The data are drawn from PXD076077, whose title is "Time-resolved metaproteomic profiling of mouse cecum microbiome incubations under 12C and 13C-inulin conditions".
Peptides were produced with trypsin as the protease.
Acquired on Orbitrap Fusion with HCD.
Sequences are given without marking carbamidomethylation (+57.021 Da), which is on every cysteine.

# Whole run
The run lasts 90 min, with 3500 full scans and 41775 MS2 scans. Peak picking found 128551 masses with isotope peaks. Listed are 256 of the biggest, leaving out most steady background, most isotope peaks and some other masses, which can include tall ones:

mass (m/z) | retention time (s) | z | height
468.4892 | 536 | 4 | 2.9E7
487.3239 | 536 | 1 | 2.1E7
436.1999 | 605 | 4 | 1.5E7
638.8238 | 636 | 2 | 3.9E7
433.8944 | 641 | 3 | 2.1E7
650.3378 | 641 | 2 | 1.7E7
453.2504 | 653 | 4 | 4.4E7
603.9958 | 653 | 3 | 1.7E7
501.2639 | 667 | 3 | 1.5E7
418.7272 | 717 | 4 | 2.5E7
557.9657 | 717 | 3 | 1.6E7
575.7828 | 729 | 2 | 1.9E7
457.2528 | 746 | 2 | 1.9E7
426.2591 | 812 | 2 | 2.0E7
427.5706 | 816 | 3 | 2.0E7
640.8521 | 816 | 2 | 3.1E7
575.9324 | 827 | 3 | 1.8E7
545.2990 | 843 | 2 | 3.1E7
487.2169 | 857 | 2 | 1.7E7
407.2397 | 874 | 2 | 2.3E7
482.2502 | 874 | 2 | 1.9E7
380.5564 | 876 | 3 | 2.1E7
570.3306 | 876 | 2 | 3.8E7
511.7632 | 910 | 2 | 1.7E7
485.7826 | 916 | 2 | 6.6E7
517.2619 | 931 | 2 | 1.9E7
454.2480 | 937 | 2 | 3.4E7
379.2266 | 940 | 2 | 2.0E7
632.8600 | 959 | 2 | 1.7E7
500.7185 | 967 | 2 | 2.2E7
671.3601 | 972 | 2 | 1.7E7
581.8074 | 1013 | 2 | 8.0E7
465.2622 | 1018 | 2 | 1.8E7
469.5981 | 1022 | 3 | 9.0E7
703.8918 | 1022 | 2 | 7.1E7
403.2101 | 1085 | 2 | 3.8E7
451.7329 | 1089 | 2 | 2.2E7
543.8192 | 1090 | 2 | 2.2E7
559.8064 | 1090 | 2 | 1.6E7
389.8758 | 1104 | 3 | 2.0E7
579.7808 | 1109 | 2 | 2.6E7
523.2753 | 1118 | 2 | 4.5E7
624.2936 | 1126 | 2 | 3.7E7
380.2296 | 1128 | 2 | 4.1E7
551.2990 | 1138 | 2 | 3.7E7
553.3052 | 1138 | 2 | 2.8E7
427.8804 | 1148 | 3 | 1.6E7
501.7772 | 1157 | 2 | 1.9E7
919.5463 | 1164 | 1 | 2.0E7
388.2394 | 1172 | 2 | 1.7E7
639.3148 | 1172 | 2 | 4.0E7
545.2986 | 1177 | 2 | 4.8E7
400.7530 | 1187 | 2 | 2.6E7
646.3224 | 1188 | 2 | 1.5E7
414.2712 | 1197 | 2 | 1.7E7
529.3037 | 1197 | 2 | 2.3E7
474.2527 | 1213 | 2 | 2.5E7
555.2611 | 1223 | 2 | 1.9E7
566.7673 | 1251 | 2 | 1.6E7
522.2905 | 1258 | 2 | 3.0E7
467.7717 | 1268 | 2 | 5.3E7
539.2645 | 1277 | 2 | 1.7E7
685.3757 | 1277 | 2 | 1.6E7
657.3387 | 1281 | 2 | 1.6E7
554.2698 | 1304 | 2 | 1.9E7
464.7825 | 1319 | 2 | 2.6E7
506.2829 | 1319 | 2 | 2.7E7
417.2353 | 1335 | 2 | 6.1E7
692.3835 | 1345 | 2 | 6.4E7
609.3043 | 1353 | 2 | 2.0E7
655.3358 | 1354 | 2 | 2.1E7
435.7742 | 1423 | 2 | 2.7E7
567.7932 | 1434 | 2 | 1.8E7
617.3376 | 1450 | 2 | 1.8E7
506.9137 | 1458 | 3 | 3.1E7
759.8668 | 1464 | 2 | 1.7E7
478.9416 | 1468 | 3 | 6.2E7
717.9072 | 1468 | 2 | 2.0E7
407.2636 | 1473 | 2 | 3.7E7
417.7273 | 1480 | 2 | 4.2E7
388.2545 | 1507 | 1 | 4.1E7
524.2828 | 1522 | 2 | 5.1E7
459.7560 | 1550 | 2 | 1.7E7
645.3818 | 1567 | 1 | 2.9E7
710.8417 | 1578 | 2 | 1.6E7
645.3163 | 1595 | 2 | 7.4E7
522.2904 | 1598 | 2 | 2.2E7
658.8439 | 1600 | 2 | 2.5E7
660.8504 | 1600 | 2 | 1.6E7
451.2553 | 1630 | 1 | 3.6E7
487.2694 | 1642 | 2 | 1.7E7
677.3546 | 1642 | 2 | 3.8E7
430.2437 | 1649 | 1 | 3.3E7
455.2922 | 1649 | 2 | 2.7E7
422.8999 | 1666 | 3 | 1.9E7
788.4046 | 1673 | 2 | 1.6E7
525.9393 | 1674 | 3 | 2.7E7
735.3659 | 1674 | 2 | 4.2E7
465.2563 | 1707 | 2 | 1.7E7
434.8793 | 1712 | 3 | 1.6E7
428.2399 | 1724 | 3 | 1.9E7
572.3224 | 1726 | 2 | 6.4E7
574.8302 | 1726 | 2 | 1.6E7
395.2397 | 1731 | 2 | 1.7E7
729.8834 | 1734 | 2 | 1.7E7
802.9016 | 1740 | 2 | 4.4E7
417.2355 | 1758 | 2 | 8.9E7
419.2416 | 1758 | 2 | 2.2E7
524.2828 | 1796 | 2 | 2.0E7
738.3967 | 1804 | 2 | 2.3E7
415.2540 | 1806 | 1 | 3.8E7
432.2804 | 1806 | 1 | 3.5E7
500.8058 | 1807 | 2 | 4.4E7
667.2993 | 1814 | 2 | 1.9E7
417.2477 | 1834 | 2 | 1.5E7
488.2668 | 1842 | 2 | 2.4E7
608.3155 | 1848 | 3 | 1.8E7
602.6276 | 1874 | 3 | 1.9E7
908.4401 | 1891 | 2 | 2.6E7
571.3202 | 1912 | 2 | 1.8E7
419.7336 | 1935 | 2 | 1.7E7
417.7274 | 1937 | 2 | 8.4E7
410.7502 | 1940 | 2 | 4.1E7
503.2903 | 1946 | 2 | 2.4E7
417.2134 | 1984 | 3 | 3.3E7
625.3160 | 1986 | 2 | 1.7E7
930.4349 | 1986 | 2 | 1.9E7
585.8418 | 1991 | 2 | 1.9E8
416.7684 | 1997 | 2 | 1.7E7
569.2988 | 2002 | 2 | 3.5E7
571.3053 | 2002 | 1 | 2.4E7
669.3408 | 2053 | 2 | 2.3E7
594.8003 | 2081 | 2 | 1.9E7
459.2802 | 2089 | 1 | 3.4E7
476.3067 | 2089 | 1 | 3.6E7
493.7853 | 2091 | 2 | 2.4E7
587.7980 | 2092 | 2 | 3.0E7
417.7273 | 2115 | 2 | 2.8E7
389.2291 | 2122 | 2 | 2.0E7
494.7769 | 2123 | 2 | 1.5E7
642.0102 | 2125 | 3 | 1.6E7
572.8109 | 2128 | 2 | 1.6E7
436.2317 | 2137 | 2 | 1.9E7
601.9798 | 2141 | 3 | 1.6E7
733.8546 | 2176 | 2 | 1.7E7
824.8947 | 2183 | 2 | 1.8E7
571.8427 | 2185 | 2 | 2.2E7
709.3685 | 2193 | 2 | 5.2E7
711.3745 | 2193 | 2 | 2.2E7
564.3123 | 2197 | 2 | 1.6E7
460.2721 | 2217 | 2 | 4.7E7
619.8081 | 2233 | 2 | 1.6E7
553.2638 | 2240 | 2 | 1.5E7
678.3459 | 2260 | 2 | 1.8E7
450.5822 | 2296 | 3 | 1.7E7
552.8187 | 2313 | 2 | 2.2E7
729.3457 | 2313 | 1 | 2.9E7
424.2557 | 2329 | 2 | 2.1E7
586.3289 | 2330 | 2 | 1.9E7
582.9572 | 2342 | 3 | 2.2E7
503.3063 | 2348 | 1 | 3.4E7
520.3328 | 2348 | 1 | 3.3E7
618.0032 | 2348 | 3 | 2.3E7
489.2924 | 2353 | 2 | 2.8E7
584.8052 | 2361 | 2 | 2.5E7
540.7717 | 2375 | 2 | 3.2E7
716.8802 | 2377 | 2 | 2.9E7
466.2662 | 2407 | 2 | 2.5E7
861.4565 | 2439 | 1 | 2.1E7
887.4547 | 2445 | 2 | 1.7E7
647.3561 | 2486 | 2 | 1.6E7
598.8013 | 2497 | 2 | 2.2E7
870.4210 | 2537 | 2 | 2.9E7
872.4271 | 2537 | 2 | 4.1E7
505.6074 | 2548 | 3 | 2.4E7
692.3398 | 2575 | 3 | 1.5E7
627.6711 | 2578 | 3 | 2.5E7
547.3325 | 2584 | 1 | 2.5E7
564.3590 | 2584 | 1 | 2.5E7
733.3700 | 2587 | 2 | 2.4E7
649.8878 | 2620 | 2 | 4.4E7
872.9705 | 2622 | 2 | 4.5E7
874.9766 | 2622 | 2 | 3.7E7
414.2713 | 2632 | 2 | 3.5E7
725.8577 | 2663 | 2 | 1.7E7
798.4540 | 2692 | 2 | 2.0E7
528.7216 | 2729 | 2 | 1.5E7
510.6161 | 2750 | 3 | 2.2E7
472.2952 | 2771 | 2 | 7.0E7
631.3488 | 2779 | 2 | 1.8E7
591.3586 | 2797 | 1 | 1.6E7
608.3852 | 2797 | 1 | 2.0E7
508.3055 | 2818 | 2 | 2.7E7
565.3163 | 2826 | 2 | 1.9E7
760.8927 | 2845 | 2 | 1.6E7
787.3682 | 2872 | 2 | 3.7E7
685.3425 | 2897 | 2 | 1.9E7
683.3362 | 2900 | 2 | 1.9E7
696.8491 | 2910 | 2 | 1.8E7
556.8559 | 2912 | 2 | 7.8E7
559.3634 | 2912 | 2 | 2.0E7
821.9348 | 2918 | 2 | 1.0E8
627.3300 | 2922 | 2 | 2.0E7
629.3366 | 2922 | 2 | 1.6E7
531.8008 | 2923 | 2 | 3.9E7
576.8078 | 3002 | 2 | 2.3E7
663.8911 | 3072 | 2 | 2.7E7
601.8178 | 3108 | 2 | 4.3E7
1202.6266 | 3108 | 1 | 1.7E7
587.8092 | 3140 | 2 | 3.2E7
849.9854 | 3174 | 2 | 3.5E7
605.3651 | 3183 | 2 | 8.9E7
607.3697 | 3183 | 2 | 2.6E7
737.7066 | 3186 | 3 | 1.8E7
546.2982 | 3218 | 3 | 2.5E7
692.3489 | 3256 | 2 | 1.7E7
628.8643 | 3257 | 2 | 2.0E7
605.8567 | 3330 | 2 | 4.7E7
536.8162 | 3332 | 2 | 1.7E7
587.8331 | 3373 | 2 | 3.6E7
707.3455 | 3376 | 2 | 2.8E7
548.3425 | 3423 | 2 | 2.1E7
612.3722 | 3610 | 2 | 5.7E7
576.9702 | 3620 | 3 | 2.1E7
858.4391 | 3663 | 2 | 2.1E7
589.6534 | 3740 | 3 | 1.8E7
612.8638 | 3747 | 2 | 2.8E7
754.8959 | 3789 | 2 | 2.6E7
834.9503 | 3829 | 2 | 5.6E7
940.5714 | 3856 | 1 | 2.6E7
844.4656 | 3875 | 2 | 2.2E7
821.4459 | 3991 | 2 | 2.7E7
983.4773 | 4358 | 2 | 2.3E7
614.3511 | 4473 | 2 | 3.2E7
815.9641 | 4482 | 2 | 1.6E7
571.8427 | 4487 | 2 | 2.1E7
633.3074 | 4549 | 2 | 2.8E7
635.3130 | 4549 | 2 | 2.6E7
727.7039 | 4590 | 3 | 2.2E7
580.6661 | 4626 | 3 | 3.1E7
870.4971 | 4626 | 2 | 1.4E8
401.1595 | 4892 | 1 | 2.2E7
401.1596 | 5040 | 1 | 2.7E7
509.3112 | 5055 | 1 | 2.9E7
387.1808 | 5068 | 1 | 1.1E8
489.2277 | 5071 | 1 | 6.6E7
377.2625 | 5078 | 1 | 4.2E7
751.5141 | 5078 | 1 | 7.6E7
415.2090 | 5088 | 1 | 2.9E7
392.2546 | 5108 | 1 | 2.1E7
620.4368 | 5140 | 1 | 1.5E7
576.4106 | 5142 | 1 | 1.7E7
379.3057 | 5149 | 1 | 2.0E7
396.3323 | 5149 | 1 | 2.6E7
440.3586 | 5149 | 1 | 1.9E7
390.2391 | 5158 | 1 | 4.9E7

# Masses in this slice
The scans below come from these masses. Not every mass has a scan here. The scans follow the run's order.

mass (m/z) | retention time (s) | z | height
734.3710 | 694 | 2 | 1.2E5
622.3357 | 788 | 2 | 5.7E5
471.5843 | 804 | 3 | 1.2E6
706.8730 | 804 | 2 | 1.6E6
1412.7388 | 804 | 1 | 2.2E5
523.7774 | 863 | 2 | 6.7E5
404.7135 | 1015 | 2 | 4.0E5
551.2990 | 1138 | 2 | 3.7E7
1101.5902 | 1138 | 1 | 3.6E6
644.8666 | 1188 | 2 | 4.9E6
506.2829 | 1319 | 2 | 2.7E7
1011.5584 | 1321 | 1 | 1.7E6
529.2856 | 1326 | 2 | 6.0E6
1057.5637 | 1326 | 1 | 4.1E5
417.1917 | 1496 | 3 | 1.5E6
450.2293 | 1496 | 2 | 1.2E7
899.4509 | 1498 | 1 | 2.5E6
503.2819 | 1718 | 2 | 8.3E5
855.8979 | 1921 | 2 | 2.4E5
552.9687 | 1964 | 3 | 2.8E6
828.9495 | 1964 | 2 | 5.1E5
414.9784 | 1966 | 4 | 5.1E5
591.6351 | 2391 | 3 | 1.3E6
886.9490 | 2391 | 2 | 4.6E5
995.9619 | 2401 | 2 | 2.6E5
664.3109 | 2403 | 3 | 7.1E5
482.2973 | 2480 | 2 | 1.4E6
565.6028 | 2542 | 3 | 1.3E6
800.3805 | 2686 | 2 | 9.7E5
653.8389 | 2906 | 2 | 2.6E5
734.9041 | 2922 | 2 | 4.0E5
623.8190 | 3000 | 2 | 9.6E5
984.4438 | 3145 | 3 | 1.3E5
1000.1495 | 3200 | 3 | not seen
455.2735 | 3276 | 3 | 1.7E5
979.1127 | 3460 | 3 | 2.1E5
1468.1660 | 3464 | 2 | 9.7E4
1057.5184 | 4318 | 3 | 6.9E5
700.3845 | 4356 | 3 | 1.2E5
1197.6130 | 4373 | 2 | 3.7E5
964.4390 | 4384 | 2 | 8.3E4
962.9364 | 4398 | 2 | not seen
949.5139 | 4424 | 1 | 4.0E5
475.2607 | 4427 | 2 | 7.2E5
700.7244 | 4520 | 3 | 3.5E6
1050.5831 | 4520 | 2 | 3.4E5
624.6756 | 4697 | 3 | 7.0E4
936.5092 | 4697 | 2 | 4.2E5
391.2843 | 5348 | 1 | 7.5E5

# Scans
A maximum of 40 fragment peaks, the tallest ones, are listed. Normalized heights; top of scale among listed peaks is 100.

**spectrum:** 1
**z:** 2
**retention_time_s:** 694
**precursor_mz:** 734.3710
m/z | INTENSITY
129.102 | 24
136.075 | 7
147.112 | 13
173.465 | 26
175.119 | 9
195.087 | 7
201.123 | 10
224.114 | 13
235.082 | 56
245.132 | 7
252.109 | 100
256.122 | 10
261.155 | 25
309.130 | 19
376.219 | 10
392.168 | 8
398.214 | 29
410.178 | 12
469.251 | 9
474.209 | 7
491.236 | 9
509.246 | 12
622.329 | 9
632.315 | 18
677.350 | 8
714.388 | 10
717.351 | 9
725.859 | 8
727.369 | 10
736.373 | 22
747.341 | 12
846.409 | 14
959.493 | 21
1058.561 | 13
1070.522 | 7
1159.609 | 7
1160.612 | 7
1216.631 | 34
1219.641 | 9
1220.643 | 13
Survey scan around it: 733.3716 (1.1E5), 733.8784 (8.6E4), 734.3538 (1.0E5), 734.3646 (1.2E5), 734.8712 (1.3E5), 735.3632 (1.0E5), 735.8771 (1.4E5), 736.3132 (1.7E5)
Assignment: NHGTVIVDYAHNK (99%)
Fragment annotation: 147.112 = y1, 261.155 = y2, 398.214 = y3, 469.251 = y4, 632.315 = y5, 747.341 = y6, 846.409 = y7, 959.493 = y8, 1058.561 = y9, 1159.609 = y10, 1216.631 = y11, 677.350 = y12(2+), 252.109 = b2, 309.130 = b3, 410.178 = b4, 509.246 = b5, 622.329 = b6, 1070.522 = b10, 129.102 = y1-H2O, 235.082 = b2-NH3, 392.168 = b4-H2O, 491.236 = b5-H2O, 224.114 = a2, 725.859 = precursor-NH3(2+), 195.087 = HG internal, 201.123 = TV internal, 136.075 = Y immonium, 1160.612 = y10+i

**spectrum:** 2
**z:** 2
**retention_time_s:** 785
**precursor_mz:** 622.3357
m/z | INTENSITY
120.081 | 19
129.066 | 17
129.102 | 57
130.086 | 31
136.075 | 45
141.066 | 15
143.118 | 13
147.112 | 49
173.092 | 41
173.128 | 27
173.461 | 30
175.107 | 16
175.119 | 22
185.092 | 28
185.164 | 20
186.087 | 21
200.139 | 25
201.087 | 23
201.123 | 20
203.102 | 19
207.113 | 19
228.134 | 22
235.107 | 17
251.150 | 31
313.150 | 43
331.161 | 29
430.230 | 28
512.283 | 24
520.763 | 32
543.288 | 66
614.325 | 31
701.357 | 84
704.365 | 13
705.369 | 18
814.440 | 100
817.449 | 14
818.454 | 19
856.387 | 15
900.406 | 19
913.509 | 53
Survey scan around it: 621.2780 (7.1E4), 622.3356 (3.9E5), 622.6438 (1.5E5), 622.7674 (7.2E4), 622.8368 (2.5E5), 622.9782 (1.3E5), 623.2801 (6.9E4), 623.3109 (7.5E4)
Assignment: TTQVLSAPNGQK (99%)
Fragment annotation: 147.112 = y1, 543.288 = y5, 614.325 = y6, 701.357 = y7, 814.440 = y8, 913.509 = y9, 203.102 = b2, 331.161 = b3, 430.230 = b4, 129.102 = y1-H2O, 130.086 = y1-NH3, 512.283 = y10-H2O(2+), 185.092 = b2-H2O, 313.150 = b3-H2O, 175.107 = a2, 173.128 = LS-CO internal, 186.087 = GQ internal, 200.139 = QV-CO internal, 201.123 = LS internal, 228.134 = QV internal

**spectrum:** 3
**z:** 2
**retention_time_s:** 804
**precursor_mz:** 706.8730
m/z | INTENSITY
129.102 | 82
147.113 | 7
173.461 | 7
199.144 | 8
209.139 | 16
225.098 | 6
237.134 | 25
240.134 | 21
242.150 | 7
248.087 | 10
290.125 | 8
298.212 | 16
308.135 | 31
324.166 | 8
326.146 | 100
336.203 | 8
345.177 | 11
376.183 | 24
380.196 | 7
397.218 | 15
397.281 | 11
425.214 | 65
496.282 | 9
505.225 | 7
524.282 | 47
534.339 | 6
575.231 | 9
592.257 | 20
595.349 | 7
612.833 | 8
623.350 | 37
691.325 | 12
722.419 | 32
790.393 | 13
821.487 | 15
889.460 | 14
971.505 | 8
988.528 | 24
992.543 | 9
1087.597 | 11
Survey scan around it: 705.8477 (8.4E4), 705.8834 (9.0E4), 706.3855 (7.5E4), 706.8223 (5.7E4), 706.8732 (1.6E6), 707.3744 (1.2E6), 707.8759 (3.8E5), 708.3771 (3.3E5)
Assignment: TSHVVVVVSEKND (99%)
Fragment annotation: 248.087 = y2, 376.183 = y3, 505.225 = y4, 592.257 = y5, 691.325 = y6, 790.393 = y7, 889.460 = y8, 988.528 = y9, 1087.597 = y10, 612.833 = y11(2+), 326.146 = b3, 425.214 = b4, 524.282 = b5, 623.350 = b6, 722.419 = b7, 821.487 = b8, 575.231 = y5-NH3, 971.505 = y9-NH3, 308.135 = b3-H2O, 397.218 = a4, 199.144 = VV internal, 209.139 = HV-CO internal, 225.098 = SH internal, 237.134 = HV internal, 298.212 = VVV internal, 324.166 = SHV internal, 336.203 = HVV internal, 345.177 = SEK internal, 397.281 = VVVV internal

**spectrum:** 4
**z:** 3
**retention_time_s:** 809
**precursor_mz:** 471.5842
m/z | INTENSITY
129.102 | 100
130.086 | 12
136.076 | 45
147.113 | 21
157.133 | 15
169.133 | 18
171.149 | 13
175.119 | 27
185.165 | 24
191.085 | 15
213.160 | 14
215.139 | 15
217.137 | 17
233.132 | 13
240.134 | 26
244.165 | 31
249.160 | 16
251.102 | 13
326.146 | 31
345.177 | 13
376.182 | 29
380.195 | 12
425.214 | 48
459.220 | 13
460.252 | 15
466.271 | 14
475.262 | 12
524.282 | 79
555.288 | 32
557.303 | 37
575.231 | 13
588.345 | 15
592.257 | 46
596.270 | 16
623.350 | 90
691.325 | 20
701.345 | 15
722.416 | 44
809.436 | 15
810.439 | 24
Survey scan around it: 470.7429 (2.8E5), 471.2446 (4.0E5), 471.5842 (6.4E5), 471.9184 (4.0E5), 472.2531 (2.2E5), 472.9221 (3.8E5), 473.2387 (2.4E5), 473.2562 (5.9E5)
Same neutral mass as scan 3, in a different charge state and at about the same time. The peaks in common include that scan's b3, b4, b5, b6, b7, y3, y5 and y6.
Assignment: TSHVVVVVSEKND (99%)
Fragment annotation: 376.182 = y3, 592.257 = y5, 691.325 = y6, 326.146 = b3, 425.214 = b4, 524.282 = b5, 623.350 = b6, 722.416 = b7, 575.231 = y5-NH3, 345.177 = SEK internal, 459.220 = SEKN internal

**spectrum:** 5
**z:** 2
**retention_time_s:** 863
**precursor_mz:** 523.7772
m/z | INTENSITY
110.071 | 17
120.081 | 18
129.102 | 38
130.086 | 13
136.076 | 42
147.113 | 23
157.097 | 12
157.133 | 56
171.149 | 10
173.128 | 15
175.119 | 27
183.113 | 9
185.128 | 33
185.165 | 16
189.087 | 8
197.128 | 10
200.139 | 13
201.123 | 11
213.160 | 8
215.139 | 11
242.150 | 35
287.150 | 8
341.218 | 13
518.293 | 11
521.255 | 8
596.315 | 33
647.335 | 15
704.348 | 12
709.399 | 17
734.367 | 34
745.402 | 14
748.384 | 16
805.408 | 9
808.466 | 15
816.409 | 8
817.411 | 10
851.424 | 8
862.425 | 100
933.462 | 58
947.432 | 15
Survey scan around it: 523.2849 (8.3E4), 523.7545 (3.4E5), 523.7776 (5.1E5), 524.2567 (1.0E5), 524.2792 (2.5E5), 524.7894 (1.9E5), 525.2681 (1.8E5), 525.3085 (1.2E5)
Assignment: IAGASEETLR (99%)
Fragment annotation: 175.119 = y1, 518.293 = y4, 647.335 = y5, 734.367 = y6, 805.408 = y7, 862.425 = y8, 933.462 = y9, 185.128 = b2, 242.150 = b3, 157.133 = a2, 197.128 = TL-H2O internal, 215.139 = TL internal

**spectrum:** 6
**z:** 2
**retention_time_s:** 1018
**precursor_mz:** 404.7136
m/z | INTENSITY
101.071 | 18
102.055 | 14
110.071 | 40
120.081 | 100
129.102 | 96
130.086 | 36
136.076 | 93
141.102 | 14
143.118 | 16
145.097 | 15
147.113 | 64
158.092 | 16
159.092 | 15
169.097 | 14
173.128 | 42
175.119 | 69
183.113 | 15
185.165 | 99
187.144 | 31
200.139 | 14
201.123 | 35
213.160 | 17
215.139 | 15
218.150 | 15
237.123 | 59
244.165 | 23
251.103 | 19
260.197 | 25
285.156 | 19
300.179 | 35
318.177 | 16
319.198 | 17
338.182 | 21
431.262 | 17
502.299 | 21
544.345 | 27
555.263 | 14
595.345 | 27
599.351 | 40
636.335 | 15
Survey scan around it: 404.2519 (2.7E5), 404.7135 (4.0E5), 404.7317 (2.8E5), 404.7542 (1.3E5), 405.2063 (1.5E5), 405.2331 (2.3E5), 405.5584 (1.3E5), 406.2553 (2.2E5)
Assignment: ATDFNLK (50%); none of these (50%)
Fragment annotation: 147.113 = y1, 260.197 = y2, 636.335 = y5, 129.102 = y1-H2O, 130.086 = y1-NH3, 145.097 = a2, 120.081 = F immonium

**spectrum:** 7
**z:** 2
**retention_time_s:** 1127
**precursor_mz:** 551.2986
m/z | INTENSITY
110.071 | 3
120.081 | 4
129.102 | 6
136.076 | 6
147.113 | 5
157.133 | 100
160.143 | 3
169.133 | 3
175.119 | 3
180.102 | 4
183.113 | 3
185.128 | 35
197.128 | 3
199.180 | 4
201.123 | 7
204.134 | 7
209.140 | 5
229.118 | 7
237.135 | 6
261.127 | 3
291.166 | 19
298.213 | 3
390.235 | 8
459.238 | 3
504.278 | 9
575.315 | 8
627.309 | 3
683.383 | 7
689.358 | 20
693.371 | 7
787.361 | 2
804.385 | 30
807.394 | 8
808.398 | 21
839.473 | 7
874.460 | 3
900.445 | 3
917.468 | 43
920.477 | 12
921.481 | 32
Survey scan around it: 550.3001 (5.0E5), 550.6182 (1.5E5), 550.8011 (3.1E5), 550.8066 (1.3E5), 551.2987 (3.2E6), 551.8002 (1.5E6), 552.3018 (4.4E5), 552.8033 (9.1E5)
Assignment: AILDNANVSGK (99%)
Fragment annotation: 147.113 = y1, 204.134 = y2, 291.166 = y3, 390.235 = y4, 504.278 = y5, 575.315 = y6, 689.358 = y7, 804.385 = y8, 917.468 = y9, 459.238 = y9(2+), 185.128 = b2, 298.213 = b3, 129.102 = y1-H2O, 787.361 = y8-NH3, 900.445 = y9-NH3, 157.133 = a2, 201.123 = LD-CO internal, 229.118 = LD internal

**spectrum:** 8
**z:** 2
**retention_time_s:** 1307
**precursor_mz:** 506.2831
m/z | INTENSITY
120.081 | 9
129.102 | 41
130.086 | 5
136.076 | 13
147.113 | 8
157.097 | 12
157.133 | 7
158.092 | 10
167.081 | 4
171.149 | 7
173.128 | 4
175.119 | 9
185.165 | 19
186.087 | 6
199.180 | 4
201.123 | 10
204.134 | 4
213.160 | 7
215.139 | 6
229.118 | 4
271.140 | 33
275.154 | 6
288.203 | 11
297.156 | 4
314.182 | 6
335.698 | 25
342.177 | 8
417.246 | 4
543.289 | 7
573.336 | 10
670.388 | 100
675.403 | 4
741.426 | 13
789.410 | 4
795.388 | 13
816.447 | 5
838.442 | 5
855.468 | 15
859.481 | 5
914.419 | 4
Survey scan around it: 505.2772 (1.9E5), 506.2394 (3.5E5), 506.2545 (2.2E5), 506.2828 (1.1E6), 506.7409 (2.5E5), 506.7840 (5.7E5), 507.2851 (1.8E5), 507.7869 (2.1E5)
Assignment: GVNAPGVEIR (99%)
Fragment annotation: 175.119 = y1, 288.203 = y2, 417.246 = y3, 573.336 = y5, 670.388 = y6, 335.698 = y6(2+), 741.426 = y7, 855.468 = y8, 157.097 = b2, 271.140 = b3, 342.177 = b4, 158.092 = y1-NH3, 838.442 = y8-NH3, 129.102 = a2, 314.182 = a4, 186.087 = NA internal, 201.123 = VE-CO internal, 229.118 = VE internal

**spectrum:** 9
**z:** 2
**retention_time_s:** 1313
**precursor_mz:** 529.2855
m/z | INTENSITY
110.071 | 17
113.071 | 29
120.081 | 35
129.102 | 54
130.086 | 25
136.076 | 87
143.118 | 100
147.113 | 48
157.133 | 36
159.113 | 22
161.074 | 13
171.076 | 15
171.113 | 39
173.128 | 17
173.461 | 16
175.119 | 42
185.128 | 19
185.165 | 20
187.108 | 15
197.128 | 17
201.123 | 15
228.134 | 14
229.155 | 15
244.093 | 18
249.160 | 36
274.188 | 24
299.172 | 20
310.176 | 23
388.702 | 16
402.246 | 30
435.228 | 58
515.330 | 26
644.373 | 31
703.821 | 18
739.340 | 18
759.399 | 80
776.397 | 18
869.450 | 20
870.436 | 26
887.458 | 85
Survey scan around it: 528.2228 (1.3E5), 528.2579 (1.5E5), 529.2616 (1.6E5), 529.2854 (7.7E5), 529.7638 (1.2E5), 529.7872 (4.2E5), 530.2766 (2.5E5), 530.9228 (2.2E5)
Assignment: AVQDELQVR (99%)
Fragment annotation: 175.119 = y1, 274.188 = y2, 402.246 = y3, 515.330 = y4, 644.373 = y5, 759.399 = y6, 887.458 = y7, 171.113 = b2, 299.172 = b3, 869.450 = y7-H2O, 870.436 = y7-NH3, 435.228 = y7-H2O(2+), 143.118 = a2, 228.134 = VQ internal, 244.093 = QD internal

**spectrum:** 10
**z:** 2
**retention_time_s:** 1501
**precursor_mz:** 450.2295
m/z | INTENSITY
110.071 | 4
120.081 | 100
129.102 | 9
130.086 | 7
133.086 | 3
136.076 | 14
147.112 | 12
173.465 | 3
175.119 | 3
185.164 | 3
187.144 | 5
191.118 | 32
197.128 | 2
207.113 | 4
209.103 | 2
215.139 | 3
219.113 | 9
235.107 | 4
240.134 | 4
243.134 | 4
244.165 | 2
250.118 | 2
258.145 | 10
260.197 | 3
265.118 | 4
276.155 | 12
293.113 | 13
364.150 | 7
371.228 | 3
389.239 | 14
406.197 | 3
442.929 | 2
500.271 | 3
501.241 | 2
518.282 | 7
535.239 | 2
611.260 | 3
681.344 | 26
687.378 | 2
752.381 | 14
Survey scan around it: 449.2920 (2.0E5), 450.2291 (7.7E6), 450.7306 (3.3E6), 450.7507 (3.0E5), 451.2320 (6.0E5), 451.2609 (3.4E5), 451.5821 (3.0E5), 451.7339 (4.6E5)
Assignment: FAYEIEK (99%)
Fragment annotation: 147.112 = y1, 276.155 = y2, 389.239 = y3, 518.282 = y4, 681.344 = y5, 752.381 = y6, 219.113 = b2, 129.102 = y1-H2O, 130.086 = y1-NH3, 258.145 = y2-H2O, 371.228 = y3-H2O, 500.271 = y4-H2O, 191.118 = a2, 207.113 = AY-CO internal, 215.139 = EI-CO internal, 235.107 = AY internal, 243.134 = EI internal, 265.118 = YE-CO internal, 293.113 = YE internal, 364.150 = AYE internal, 406.197 = YEI internal, 535.239 = YEIE internal, 120.081 = F immonium, 136.076 = Y immonium

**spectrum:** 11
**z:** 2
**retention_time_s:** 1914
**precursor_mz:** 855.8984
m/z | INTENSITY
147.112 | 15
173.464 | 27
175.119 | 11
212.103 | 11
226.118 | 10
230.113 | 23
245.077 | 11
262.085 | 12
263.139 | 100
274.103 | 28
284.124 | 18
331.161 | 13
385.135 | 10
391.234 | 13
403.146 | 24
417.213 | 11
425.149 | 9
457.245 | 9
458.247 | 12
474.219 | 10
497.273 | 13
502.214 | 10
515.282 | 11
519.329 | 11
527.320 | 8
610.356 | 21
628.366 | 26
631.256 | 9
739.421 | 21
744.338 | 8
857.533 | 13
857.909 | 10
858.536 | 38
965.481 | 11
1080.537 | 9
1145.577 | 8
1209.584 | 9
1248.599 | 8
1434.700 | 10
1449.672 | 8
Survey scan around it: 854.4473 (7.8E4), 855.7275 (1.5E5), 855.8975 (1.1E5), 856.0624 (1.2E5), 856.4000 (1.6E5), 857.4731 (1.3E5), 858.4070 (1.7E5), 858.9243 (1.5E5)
Assignment: TGDEVELM[+15.9949]ADDKKPF (99%)
Fragment annotation: 263.139 = y2, 391.234 = y3, 519.329 = y4, 1080.537 = y9, 1209.584 = y10, 274.103 = b3, 403.146 = b4, 502.214 = b5, 631.256 = b6, 744.338 = b7, 1145.577 = y10-CH4SO, 385.135 = b4-H2O, 474.219 = a5

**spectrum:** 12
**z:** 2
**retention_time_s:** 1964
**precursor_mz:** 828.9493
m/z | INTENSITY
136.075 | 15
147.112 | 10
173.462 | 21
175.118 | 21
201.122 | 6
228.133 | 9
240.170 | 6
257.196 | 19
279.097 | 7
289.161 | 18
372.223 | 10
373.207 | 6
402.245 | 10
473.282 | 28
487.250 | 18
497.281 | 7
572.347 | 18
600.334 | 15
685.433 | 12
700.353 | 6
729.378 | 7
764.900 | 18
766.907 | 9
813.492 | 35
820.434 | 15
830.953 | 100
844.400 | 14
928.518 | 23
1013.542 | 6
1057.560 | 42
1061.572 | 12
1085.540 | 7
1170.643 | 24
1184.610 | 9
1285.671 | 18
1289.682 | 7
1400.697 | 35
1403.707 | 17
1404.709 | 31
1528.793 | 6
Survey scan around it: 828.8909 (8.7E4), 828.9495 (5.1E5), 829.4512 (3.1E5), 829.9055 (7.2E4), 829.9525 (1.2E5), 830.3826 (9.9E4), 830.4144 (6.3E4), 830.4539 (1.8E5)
Assignment: KKDDIEDQLVAINR (99%)
Fragment annotation: 175.118 = y1, 289.161 = y2, 402.245 = y3, 473.282 = y4, 572.347 = y5, 685.433 = y6, 813.492 = y7, 928.518 = y8, 1057.560 = y9, 1170.643 = y10, 1285.671 = y11, 1400.697 = y12, 1528.793 = y13, 764.900 = y13(2+), 257.196 = b2, 372.223 = b3, 487.250 = b4, 600.334 = b5, 729.378 = b6, 844.400 = b7, 1085.540 = b9, 1184.610 = b10, 240.170 = b2-NH3, 820.434 = precursor-NH3(2+), 228.133 = IN internal

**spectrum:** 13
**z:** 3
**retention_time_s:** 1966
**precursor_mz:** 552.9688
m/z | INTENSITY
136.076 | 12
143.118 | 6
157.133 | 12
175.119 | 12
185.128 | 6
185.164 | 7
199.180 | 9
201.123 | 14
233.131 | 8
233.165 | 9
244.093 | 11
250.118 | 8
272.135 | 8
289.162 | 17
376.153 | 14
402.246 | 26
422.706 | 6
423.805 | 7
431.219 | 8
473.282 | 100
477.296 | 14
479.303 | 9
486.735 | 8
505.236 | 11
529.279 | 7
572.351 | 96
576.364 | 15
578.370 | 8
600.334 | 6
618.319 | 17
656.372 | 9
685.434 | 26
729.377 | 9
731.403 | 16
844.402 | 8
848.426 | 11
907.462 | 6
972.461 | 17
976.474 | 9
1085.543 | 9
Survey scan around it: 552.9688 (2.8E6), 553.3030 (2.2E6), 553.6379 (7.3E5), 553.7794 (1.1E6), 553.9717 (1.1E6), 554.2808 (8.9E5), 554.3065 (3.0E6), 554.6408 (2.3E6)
Same neutral mass as scan 12, in a different charge state and at about the same time. Recurring here: that scan's b7, b9, y1, y2, y3, y4, y5 and y6.
Assignment: KKDDIEDQLVAINR (99%)
Fragment annotation: 175.119 = y1, 289.162 = y2, 402.246 = y3, 473.282 = y4, 572.351 = y5, 685.434 = y6, 600.334 = b5, 729.377 = b6, 844.402 = b7, 422.706 = b7(2+), 972.461 = b8, 486.735 = b8(2+), 1085.543 = b9, 272.135 = y2-NH3, 157.133 = AI-CO internal, 185.128 = AI internal, 244.093 = DQ internal

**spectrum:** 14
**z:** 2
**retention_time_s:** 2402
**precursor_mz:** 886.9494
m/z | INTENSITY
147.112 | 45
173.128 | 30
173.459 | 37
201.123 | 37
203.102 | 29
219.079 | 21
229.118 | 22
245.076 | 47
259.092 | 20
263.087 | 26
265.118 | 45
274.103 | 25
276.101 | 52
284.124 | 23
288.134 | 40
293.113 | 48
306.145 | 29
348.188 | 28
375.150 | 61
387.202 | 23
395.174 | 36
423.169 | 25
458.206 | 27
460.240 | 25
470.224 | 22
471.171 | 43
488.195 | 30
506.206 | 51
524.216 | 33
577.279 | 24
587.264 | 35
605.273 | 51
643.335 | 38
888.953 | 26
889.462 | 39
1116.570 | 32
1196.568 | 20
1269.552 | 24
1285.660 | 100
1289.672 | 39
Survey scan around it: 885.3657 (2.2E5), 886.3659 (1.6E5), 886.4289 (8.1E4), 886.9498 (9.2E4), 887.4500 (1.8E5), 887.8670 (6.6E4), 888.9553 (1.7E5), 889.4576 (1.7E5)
Assignment: TTGDLPEEDKLNEALK (90%)
Fragment annotation: 147.112 = y1, 1285.660 = y11, 643.335 = y11(2+), 203.102 = b2, 375.150 = b4, 470.224 = b5-H2O, 274.103 = TGD internal, 471.171 = PEED internal

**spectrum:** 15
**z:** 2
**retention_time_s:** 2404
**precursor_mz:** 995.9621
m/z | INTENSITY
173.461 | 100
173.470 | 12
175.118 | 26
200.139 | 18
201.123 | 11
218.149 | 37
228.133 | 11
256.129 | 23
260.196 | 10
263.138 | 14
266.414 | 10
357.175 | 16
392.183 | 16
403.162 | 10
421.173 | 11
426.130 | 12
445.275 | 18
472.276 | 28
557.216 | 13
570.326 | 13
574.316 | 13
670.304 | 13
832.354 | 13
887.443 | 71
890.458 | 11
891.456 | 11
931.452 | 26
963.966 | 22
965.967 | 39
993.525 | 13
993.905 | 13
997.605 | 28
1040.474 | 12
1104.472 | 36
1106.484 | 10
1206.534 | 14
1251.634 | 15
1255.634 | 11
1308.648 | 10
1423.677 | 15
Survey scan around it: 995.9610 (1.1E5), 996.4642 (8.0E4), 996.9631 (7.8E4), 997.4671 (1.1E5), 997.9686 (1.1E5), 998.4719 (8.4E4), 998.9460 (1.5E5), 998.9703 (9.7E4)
Assignment: SSVM[+15.9949]FDGHNLPTDENLAK (90%)
Fragment annotation: 218.149 = y2, 445.275 = y4, 574.316 = y5, 887.443 = y8, 1251.634 = y11, 1308.648 = y12, 1423.677 = y13, 421.173 = b4, 1104.472 = b10, 200.139 = y2-H2O, 201.123 = y2-NH3, 256.129 = b3-H2O, 357.175 = b4-CH4SO, 403.162 = b4-H2O, 1040.474 = b10-CH4SO, 963.966 = precursor-CH4SO(2+), 557.216 = PTDEN internal, 670.304 = PTDENL internal

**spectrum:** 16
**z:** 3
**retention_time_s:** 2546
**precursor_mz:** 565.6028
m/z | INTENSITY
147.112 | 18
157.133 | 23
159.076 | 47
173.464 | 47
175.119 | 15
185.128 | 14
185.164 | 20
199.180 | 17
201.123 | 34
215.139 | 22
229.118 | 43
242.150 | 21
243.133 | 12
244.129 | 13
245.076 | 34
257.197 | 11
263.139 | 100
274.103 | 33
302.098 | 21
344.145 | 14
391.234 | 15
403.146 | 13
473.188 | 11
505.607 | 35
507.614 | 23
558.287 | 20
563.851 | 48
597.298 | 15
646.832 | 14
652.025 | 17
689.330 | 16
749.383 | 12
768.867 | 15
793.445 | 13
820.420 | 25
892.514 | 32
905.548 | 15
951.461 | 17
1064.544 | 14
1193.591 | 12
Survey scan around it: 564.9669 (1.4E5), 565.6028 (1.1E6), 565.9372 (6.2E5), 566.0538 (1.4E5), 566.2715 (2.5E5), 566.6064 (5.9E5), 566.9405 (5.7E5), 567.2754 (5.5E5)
Relative to scan 11, this peptide measures about 16.00 Da lighter. The peaks in common include that scan's b3, b4, y2 and y3. Shifted by that mass: that scan's y9 to 1064.544, y10 to 1193.591.
Assignment: TGDEVELMADDKKPF (99%)
Fragment annotation: 263.139 = y2, 391.234 = y3, 749.383 = y6, 820.420 = y7, 951.461 = y8, 1064.544 = y9, 1193.591 = y10, 597.298 = y10(2+), 646.832 = y11(2+), 768.867 = y13(2+), 159.076 = b2, 274.103 = b3, 403.146 = b4, 302.098 = GDE internal, 344.145 = DEV internal, 473.188 = DEVE internal

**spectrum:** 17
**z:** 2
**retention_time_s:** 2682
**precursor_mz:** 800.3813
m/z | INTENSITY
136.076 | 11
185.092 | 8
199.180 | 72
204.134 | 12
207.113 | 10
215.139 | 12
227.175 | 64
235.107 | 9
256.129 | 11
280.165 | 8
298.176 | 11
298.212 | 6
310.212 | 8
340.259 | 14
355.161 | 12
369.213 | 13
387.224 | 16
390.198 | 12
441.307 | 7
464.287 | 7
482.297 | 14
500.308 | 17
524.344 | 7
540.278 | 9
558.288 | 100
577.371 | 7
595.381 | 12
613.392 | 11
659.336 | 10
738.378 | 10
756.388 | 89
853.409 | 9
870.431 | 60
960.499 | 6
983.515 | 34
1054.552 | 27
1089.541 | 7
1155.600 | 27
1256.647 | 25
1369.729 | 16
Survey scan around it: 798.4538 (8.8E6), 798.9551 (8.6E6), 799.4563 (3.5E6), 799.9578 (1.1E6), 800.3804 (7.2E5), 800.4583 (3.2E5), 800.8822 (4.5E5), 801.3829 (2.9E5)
Assignment: YAFEESDQEQLLK (90%)
Fragment annotation: 960.499 = y8, 1089.541 = y9, 235.107 = b2, 207.113 = a2, 136.076 = Y immonium

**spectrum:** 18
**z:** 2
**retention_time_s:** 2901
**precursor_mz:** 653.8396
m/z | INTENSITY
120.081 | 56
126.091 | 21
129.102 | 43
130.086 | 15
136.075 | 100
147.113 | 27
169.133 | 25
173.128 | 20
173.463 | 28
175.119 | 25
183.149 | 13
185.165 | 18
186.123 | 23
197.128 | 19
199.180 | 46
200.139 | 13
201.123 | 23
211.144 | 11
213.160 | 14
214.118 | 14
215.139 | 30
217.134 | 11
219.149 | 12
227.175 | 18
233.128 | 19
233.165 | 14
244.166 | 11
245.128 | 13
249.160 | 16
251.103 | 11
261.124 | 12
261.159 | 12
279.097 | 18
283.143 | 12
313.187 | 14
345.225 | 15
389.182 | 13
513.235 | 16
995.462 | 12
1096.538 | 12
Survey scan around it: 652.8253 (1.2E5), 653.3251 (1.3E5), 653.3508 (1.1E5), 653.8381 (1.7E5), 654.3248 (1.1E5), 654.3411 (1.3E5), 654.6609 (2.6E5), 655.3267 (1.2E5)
Assignment: IPYQVIAEMDK (60%); none of these (40%)
Fragment annotation: 147.113 = y1, 1096.538 = y9, 211.144 = b2, 129.102 = y1-H2O, 130.086 = y1-NH3, 183.149 = a2, 389.182 = PYQ internal, 136.075 = Y immonium

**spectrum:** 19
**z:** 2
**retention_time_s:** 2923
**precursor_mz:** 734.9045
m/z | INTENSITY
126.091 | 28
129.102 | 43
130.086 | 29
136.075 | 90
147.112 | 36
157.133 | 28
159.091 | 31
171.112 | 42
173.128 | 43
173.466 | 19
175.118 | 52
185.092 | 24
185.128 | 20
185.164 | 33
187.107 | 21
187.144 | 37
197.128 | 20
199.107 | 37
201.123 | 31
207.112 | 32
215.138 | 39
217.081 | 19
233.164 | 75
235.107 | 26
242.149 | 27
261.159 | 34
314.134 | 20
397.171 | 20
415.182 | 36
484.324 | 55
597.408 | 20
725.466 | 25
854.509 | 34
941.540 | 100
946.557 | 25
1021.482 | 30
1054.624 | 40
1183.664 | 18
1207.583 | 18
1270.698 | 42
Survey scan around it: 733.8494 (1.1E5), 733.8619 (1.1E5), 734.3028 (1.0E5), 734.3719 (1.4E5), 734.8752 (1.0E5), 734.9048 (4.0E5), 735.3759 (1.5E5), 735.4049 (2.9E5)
Assignment: TPSELSEQLPVIR (99%)
Fragment annotation: 175.118 = y1, 484.324 = y4, 597.408 = y5, 725.466 = y6, 854.509 = y7, 941.540 = y8, 1054.624 = y9, 1183.664 = y10, 1270.698 = y11, 199.107 = b2, 415.182 = b4, 397.171 = b4-H2O, 171.112 = a2, 314.134 = PSE internal

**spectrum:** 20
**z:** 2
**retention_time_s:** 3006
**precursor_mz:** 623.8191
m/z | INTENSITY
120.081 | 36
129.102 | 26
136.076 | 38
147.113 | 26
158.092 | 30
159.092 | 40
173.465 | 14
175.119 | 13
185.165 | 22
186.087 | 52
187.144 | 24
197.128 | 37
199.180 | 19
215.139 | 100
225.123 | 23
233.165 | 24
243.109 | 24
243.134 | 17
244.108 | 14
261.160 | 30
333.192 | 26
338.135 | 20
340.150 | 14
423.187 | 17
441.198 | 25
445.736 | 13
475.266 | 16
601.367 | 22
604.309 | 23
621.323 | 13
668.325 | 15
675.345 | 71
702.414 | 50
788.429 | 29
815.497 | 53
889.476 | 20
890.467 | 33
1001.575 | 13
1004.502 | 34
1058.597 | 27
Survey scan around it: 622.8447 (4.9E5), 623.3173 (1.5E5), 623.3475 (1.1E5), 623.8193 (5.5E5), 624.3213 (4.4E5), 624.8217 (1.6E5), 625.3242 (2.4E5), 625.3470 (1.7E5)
Assignment: ELDTLAEAAWK (99%)
Fragment annotation: 147.113 = y1, 333.192 = y2, 475.266 = y4, 604.309 = y5, 675.345 = y6, 788.429 = y7, 889.476 = y8, 1004.502 = y9, 243.134 = b2, 129.102 = y1-H2O, 225.123 = b2-H2O, 340.150 = b3-H2O, 441.198 = b4-H2O, 215.139 = a2, 159.092 = W immonium
Another precursor seems to contribute: NAGWLTGAAALAK (2+, m/z 622.34): 186.087 = b2, 243.109 = b3, 601.367 = y7, 702.414 = y8, 815.497 = y9, 1001.575 = y10, 1058.597 = y11

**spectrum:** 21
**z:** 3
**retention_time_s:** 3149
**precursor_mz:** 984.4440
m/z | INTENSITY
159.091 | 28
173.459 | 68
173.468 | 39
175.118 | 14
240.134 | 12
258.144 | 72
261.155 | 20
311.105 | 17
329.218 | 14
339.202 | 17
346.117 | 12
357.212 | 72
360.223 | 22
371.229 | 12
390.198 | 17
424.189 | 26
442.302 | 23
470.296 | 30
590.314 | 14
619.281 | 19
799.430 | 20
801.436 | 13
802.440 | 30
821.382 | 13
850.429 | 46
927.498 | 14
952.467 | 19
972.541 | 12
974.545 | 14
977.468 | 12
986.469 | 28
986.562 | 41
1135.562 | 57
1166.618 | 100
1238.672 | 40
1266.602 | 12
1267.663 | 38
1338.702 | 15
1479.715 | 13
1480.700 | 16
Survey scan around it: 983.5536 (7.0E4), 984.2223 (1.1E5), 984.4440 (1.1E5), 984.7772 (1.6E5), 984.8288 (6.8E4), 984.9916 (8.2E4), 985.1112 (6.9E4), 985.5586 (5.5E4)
Assignment: M[+15.9949]YIANATGCSSIWGNSSPSTPYTVNEK (90%)
Fragment annotation: 390.198 = y3, 590.314 = y5, 850.429 = y7, 1135.562 = y10, 1480.700 = y14, 977.468 = y18(2+), 311.105 = b2, 424.189 = b3, 258.144 = y2-H2O, 159.091 = W immonium

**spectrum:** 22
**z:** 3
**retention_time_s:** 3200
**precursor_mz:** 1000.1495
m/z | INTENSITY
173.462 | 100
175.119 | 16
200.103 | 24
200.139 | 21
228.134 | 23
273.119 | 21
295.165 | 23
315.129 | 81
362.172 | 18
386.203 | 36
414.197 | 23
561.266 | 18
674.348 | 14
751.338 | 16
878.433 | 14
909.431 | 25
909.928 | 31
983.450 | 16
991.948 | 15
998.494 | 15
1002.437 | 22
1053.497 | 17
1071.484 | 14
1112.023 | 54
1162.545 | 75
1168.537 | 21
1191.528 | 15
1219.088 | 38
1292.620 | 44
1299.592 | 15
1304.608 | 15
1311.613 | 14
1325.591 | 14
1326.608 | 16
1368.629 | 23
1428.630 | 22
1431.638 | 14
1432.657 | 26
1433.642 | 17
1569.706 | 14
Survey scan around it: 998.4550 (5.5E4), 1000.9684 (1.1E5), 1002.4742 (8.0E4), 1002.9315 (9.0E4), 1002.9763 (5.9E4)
Assignment: none found

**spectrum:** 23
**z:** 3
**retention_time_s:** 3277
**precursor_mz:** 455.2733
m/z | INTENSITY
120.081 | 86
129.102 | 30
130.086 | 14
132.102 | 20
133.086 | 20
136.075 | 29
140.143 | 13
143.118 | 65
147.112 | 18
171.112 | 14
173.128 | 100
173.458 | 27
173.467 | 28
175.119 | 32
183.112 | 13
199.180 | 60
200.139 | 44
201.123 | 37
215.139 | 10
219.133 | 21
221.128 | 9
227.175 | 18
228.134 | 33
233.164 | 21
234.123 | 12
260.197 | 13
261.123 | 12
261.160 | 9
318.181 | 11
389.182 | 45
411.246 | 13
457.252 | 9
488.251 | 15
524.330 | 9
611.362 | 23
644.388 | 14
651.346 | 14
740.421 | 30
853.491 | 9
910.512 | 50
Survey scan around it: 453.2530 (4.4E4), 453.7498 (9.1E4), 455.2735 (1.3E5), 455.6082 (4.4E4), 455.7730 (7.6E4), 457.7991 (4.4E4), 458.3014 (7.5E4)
Assignment: ILNLGLESLHVR (99%)
Fragment annotation: 175.119 = y1, 411.246 = y3, 524.330 = y4, 611.362 = y5, 853.491 = y7, 910.512 = y8, 227.175 = b2, 199.180 = a2

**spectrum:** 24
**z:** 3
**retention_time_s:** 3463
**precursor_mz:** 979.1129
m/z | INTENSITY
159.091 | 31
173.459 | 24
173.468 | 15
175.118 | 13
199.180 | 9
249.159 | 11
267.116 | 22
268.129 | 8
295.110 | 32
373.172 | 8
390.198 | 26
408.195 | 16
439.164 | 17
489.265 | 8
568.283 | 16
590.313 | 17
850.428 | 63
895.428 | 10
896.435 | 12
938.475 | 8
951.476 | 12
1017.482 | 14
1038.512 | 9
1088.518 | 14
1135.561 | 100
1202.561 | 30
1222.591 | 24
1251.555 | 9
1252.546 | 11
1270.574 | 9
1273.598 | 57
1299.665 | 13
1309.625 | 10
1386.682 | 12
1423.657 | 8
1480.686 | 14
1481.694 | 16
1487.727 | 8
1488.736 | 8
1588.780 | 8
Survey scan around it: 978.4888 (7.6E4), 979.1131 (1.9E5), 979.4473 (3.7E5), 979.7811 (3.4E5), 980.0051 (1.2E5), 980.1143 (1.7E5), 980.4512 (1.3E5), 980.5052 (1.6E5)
Compared with scan 21, the neutral mass is about 15.99 Da lighter. Shared peaks include scan 21's y3, y5, y7, y10 and y14. Moved by the same mass: that scan's b2 to 295.110, b3 to 408.195.
Assignment: MYIANATGCSSIWGNSSPSTPYTVNEK (99%)
Fragment annotation: 390.198 = y3, 489.265 = y4, 590.313 = y5, 850.428 = y7, 951.476 = y8, 1038.512 = y9, 1135.561 = y10, 568.283 = y10(2+), 1222.591 = y11, 1309.625 = y12, 1423.657 = y13, 1480.686 = y14, 295.110 = b2, 408.195 = b3, 373.172 = y3-NH3, 1251.555 = b12-H2O, 267.116 = a2, 159.091 = W immonium, 1481.694 = y14+i

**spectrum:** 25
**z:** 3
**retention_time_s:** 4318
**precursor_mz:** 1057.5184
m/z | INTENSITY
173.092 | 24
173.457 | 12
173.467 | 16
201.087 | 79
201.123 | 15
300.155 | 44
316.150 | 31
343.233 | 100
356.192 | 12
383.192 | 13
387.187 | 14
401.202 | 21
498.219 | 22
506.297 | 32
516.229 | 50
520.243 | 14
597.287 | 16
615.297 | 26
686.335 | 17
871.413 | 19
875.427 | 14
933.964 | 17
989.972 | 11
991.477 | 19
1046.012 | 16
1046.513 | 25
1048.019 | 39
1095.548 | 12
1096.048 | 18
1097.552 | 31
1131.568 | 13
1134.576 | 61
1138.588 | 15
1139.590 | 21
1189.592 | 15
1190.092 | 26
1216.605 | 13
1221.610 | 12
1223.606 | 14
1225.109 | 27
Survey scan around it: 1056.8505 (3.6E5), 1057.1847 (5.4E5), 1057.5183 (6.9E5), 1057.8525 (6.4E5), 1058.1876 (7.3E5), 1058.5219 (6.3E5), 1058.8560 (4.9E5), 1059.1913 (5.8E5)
Assignment: SLEGEVASQVPNTLNEVTPEKLDM[+15.9949]TNNPK (35%); none of these (65%)
Fragment annotation: 201.123 = b2, 387.187 = b4, 516.229 = b5, 615.297 = b6, 686.335 = b7, 1097.552 = b11, 498.219 = b5-H2O, 597.287 = b6-H2O

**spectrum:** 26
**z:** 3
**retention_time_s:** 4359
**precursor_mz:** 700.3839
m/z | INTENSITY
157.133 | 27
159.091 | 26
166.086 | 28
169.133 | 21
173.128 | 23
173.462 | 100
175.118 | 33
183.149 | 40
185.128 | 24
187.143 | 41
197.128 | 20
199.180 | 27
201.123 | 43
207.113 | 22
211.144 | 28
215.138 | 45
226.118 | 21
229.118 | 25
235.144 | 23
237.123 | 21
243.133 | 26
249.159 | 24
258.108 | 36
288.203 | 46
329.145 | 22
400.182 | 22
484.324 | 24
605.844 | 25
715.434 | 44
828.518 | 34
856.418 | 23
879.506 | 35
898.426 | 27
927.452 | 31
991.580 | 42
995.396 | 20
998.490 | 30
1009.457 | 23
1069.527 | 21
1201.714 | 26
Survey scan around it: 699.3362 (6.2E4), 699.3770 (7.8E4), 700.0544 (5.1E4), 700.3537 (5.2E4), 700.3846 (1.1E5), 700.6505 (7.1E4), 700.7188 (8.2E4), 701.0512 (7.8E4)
Assignment: TKEPGAQGEPLYLDVVAALK (60%); none of these (40%)
Fragment annotation: 715.434 = y7, 828.518 = y8, 991.580 = y9, 1201.714 = y11, 898.426 = b9

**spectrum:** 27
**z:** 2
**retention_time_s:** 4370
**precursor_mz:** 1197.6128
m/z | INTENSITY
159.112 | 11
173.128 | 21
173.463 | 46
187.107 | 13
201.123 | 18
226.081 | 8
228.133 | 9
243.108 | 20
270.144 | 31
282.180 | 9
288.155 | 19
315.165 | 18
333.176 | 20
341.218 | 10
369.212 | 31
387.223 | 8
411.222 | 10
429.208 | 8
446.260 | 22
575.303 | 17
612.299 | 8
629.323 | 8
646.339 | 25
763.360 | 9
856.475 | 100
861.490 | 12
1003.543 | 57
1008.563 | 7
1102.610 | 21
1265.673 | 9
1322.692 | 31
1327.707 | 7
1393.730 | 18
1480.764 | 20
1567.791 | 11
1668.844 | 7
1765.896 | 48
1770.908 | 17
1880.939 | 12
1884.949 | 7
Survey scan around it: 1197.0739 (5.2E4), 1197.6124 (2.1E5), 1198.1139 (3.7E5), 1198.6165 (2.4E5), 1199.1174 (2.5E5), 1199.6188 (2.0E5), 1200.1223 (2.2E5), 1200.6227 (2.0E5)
Assignment: SISVQNPTSSAGYVFPIAELGEK (99%)
Fragment annotation: 333.176 = y3, 446.260 = y4, 575.303 = y5, 646.339 = y6, 856.475 = y8, 1003.543 = y9, 1102.610 = y10, 1265.673 = y11, 1322.692 = y12, 1393.730 = y13, 1480.764 = y14, 1567.791 = y15, 1668.844 = y16, 1765.896 = y17, 201.123 = b2, 288.155 = b3, 387.223 = b4, 629.323 = b6, 315.165 = y3-H2O, 270.144 = b3-H2O, 369.212 = b4-H2O, 612.299 = b6-NH3, 173.128 = a2, 159.112 = SV-CO internal, 187.107 = SV internal, 228.133 = VQ internal, 243.108 = QN internal, 282.180 = PIA internal, 411.222 = PIAE internal, 429.208 = SVQN internal

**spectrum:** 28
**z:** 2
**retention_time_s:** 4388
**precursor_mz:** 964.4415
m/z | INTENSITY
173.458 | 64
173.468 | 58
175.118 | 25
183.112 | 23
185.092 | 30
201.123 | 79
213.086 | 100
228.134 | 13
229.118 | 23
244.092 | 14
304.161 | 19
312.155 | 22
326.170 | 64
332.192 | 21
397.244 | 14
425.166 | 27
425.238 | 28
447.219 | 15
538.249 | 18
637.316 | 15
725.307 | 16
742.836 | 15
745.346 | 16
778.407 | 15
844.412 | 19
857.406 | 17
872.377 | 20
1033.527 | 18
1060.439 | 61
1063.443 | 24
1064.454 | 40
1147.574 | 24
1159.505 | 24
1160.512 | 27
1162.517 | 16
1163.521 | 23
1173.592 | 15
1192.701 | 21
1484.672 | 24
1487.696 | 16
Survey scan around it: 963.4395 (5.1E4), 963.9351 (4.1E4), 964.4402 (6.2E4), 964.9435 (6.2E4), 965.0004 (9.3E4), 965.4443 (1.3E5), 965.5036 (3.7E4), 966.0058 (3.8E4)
Assignment: EVPDPDLVGMFYDDANK via the M+3 peak (99%)
Fragment annotation: 332.192 = y3, 447.219 = y4, 725.307 = y6, 872.377 = y7, 1060.439 = y9, 1159.505 = y10, 1484.672 = y13, 742.836 = y13(2+), 229.118 = b2, 326.170 = b3, 538.249 = b5, 201.123 = a2, 312.155 = VPD internal, 425.166 = PDPD internal, 425.238 = PDLV internal, 637.316 = PDPDLV internal, 1160.512 = y10+i

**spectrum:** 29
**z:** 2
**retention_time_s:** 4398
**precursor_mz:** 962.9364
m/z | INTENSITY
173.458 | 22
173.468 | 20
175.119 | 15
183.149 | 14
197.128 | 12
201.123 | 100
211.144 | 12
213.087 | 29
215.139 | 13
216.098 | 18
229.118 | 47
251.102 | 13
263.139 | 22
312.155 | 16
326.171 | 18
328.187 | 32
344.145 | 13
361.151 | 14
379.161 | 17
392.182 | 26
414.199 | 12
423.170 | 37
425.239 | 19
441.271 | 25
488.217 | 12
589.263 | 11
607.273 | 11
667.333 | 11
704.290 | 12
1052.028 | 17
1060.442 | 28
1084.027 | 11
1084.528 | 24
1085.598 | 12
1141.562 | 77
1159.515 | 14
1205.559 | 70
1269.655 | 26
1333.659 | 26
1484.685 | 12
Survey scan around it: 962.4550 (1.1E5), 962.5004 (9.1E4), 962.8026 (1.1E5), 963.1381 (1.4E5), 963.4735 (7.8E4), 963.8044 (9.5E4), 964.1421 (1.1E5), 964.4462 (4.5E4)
Assignment: EVPDPDLVGMFYDDANK (90%)
Fragment annotation: 1060.442 = y9, 1159.515 = y10, 1484.685 = y13, 229.118 = b2, 326.171 = b3, 201.123 = a2, 312.155 = VPD internal, 328.187 = DLV internal, 425.239 = PDLV internal
Another precursor seems to contribute: DIYSQISGYDNALIKPLGETGSGQGM[+15.9949]R (3+, m/z 962.80): 175.119 = y1, 392.182 = b3, 607.273 = b5, 1205.559 = y12, 1333.659 = y13

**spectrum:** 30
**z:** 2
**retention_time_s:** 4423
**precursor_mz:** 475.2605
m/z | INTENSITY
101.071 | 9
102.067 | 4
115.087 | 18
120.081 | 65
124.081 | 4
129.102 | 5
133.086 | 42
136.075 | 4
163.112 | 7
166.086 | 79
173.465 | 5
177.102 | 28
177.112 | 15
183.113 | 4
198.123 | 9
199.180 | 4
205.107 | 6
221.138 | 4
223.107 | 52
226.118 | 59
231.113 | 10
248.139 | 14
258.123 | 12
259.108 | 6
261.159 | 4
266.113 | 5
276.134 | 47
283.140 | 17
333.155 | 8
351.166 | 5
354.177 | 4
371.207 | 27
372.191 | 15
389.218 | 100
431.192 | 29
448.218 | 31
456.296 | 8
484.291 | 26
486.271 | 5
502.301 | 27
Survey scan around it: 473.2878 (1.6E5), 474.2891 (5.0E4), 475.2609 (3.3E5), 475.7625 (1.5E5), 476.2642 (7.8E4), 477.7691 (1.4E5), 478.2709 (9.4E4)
Assignment: QFLIPQGF (99%)
Fragment annotation: 166.086 = y1, 223.107 = y2, 351.166 = y3, 448.218 = y4, 276.134 = b2, 389.218 = b3, 502.301 = b4, 333.155 = y3-H2O, 431.192 = y4-NH3, 258.123 = b2-H2O, 259.108 = b2-NH3, 371.207 = b3-H2O, 372.191 = b3-NH3, 484.291 = b4-H2O, 101.071 = a1, 248.139 = a2, 198.123 = PQ-CO internal, 226.118 = PQ internal, 261.159 = FL internal, 283.140 = PQG internal, 120.081 = F immonium

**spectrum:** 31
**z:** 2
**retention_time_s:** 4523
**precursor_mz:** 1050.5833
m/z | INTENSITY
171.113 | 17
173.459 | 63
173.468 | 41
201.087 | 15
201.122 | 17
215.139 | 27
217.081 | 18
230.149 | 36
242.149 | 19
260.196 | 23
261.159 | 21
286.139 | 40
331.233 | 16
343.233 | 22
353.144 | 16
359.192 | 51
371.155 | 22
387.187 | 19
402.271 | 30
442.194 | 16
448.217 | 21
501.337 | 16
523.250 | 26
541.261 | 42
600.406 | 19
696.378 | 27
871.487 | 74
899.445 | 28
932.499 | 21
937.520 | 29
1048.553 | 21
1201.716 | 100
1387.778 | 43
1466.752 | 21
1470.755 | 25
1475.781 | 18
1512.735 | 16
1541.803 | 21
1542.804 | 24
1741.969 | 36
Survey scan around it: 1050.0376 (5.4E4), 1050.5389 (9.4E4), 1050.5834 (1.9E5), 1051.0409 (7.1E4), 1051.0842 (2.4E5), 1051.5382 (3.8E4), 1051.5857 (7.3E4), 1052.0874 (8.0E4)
Assignment: TKEPGAQGEPLYLDVVAALK via the M+1 peak (90%)
Fragment annotation: 260.196 = y2, 331.233 = y3, 402.271 = y4, 501.337 = y5, 600.406 = y6, 1201.716 = y11, 1387.778 = y13, 230.149 = b2, 359.192 = b3, 242.149 = VAA internal

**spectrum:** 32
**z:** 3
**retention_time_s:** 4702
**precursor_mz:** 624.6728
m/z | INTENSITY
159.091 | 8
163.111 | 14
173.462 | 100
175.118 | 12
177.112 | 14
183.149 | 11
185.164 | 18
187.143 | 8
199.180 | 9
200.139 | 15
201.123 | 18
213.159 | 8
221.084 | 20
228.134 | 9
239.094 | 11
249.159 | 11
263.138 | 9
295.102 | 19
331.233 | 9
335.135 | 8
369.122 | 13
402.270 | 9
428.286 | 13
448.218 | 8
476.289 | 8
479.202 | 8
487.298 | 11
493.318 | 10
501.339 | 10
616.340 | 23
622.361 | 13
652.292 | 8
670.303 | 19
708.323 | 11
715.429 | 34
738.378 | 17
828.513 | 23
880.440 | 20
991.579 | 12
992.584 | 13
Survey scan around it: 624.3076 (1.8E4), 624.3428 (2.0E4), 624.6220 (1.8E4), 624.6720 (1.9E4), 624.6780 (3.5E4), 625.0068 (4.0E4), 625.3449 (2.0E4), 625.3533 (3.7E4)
Assignment: EPGAQGEPLYLDVVAALK via the M+2 peak (90%)
Fragment annotation: 331.233 = y3, 402.270 = y4, 501.339 = y5, 715.429 = y7, 828.513 = y8, 991.579 = y9, 992.584 = y9+i

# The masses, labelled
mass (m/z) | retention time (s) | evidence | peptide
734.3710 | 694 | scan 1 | NHGTVIVDYAHNK
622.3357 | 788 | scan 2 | TTQVLSAPNGQK
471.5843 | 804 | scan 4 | TSHVVVVVSEKND
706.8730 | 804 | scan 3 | TSHVVVVVSEKND
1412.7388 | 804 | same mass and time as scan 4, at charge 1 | TSHVVVVVSEKND
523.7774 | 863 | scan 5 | IAGASEETLR
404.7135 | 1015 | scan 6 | ATDFNLK (only a guess)
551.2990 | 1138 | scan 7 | AILDNANVSGK
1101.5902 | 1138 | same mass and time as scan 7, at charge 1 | AILDNANVSGK
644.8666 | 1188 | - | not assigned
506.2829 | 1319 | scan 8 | GVNAPGVEIR
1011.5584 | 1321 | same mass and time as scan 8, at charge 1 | GVNAPGVEIR
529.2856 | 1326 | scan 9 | AVQDELQVR
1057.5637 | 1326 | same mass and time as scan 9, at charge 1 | AVQDELQVR
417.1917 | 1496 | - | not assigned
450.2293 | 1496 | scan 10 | FAYEIEK
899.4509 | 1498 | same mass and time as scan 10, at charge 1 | FAYEIEK
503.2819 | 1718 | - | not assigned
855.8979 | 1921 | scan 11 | TGDEVELM[+15.9949]ADDKKPF
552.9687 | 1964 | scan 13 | KKDDIEDQLVAINR
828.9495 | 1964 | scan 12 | KKDDIEDQLVAINR
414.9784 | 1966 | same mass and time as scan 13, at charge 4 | KKDDIEDQLVAINR
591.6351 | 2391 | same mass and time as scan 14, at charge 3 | TTGDLPEEDKLNEALK
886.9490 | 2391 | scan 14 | TTGDLPEEDKLNEALK
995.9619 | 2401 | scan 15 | SSVM[+15.9949]FDGHNLPTDENLAK
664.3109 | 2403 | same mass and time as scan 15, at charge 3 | SSVM[+15.9949]FDGHNLPTDENLAK
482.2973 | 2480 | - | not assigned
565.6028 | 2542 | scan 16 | TGDEVELMADDKKPF
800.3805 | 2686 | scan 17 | YAFEESDQEQLLK
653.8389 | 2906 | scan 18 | IPYQVIAEMDK (uncertain)
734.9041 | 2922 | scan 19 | TPSELSEQLPVIR
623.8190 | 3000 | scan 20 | ELDTLAEAAWK
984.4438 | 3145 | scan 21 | M[+15.9949]YIANATGCSSIWGNSSPSTPYTVNEK
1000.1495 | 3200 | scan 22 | not assigned
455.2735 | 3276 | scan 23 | ILNLGLESLHVR
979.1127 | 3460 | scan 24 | MYIANATGCSSIWGNSSPSTPYTVNEK
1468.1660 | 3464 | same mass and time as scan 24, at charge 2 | MYIANATGCSSIWGNSSPSTPYTVNEK
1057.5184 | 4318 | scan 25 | SLEGEVASQVPNTLNEVTPEKLDM[+15.9949]TNNPK (only a guess)
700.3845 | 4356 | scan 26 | TKEPGAQGEPLYLDVVAALK (uncertain)
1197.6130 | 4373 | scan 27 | SISVQNPTSSAGYVFPIAELGEK
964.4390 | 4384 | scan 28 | EVPDPDLVGMFYDDANK via the M+3 peak
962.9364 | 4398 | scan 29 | EVPDPDLVGMFYDDANK
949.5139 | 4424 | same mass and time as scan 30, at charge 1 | QFLIPQGF
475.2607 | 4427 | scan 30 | QFLIPQGF
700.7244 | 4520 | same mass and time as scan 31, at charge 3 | TKEPGAQGEPLYLDVVAALK via the M+1 peak
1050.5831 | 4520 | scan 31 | TKEPGAQGEPLYLDVVAALK via the M+1 peak
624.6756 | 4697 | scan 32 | EPGAQGEPLYLDVVAALK via the M+2 peak
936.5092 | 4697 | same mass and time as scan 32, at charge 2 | EPGAQGEPLYLDVVAALK via the M+2 peak
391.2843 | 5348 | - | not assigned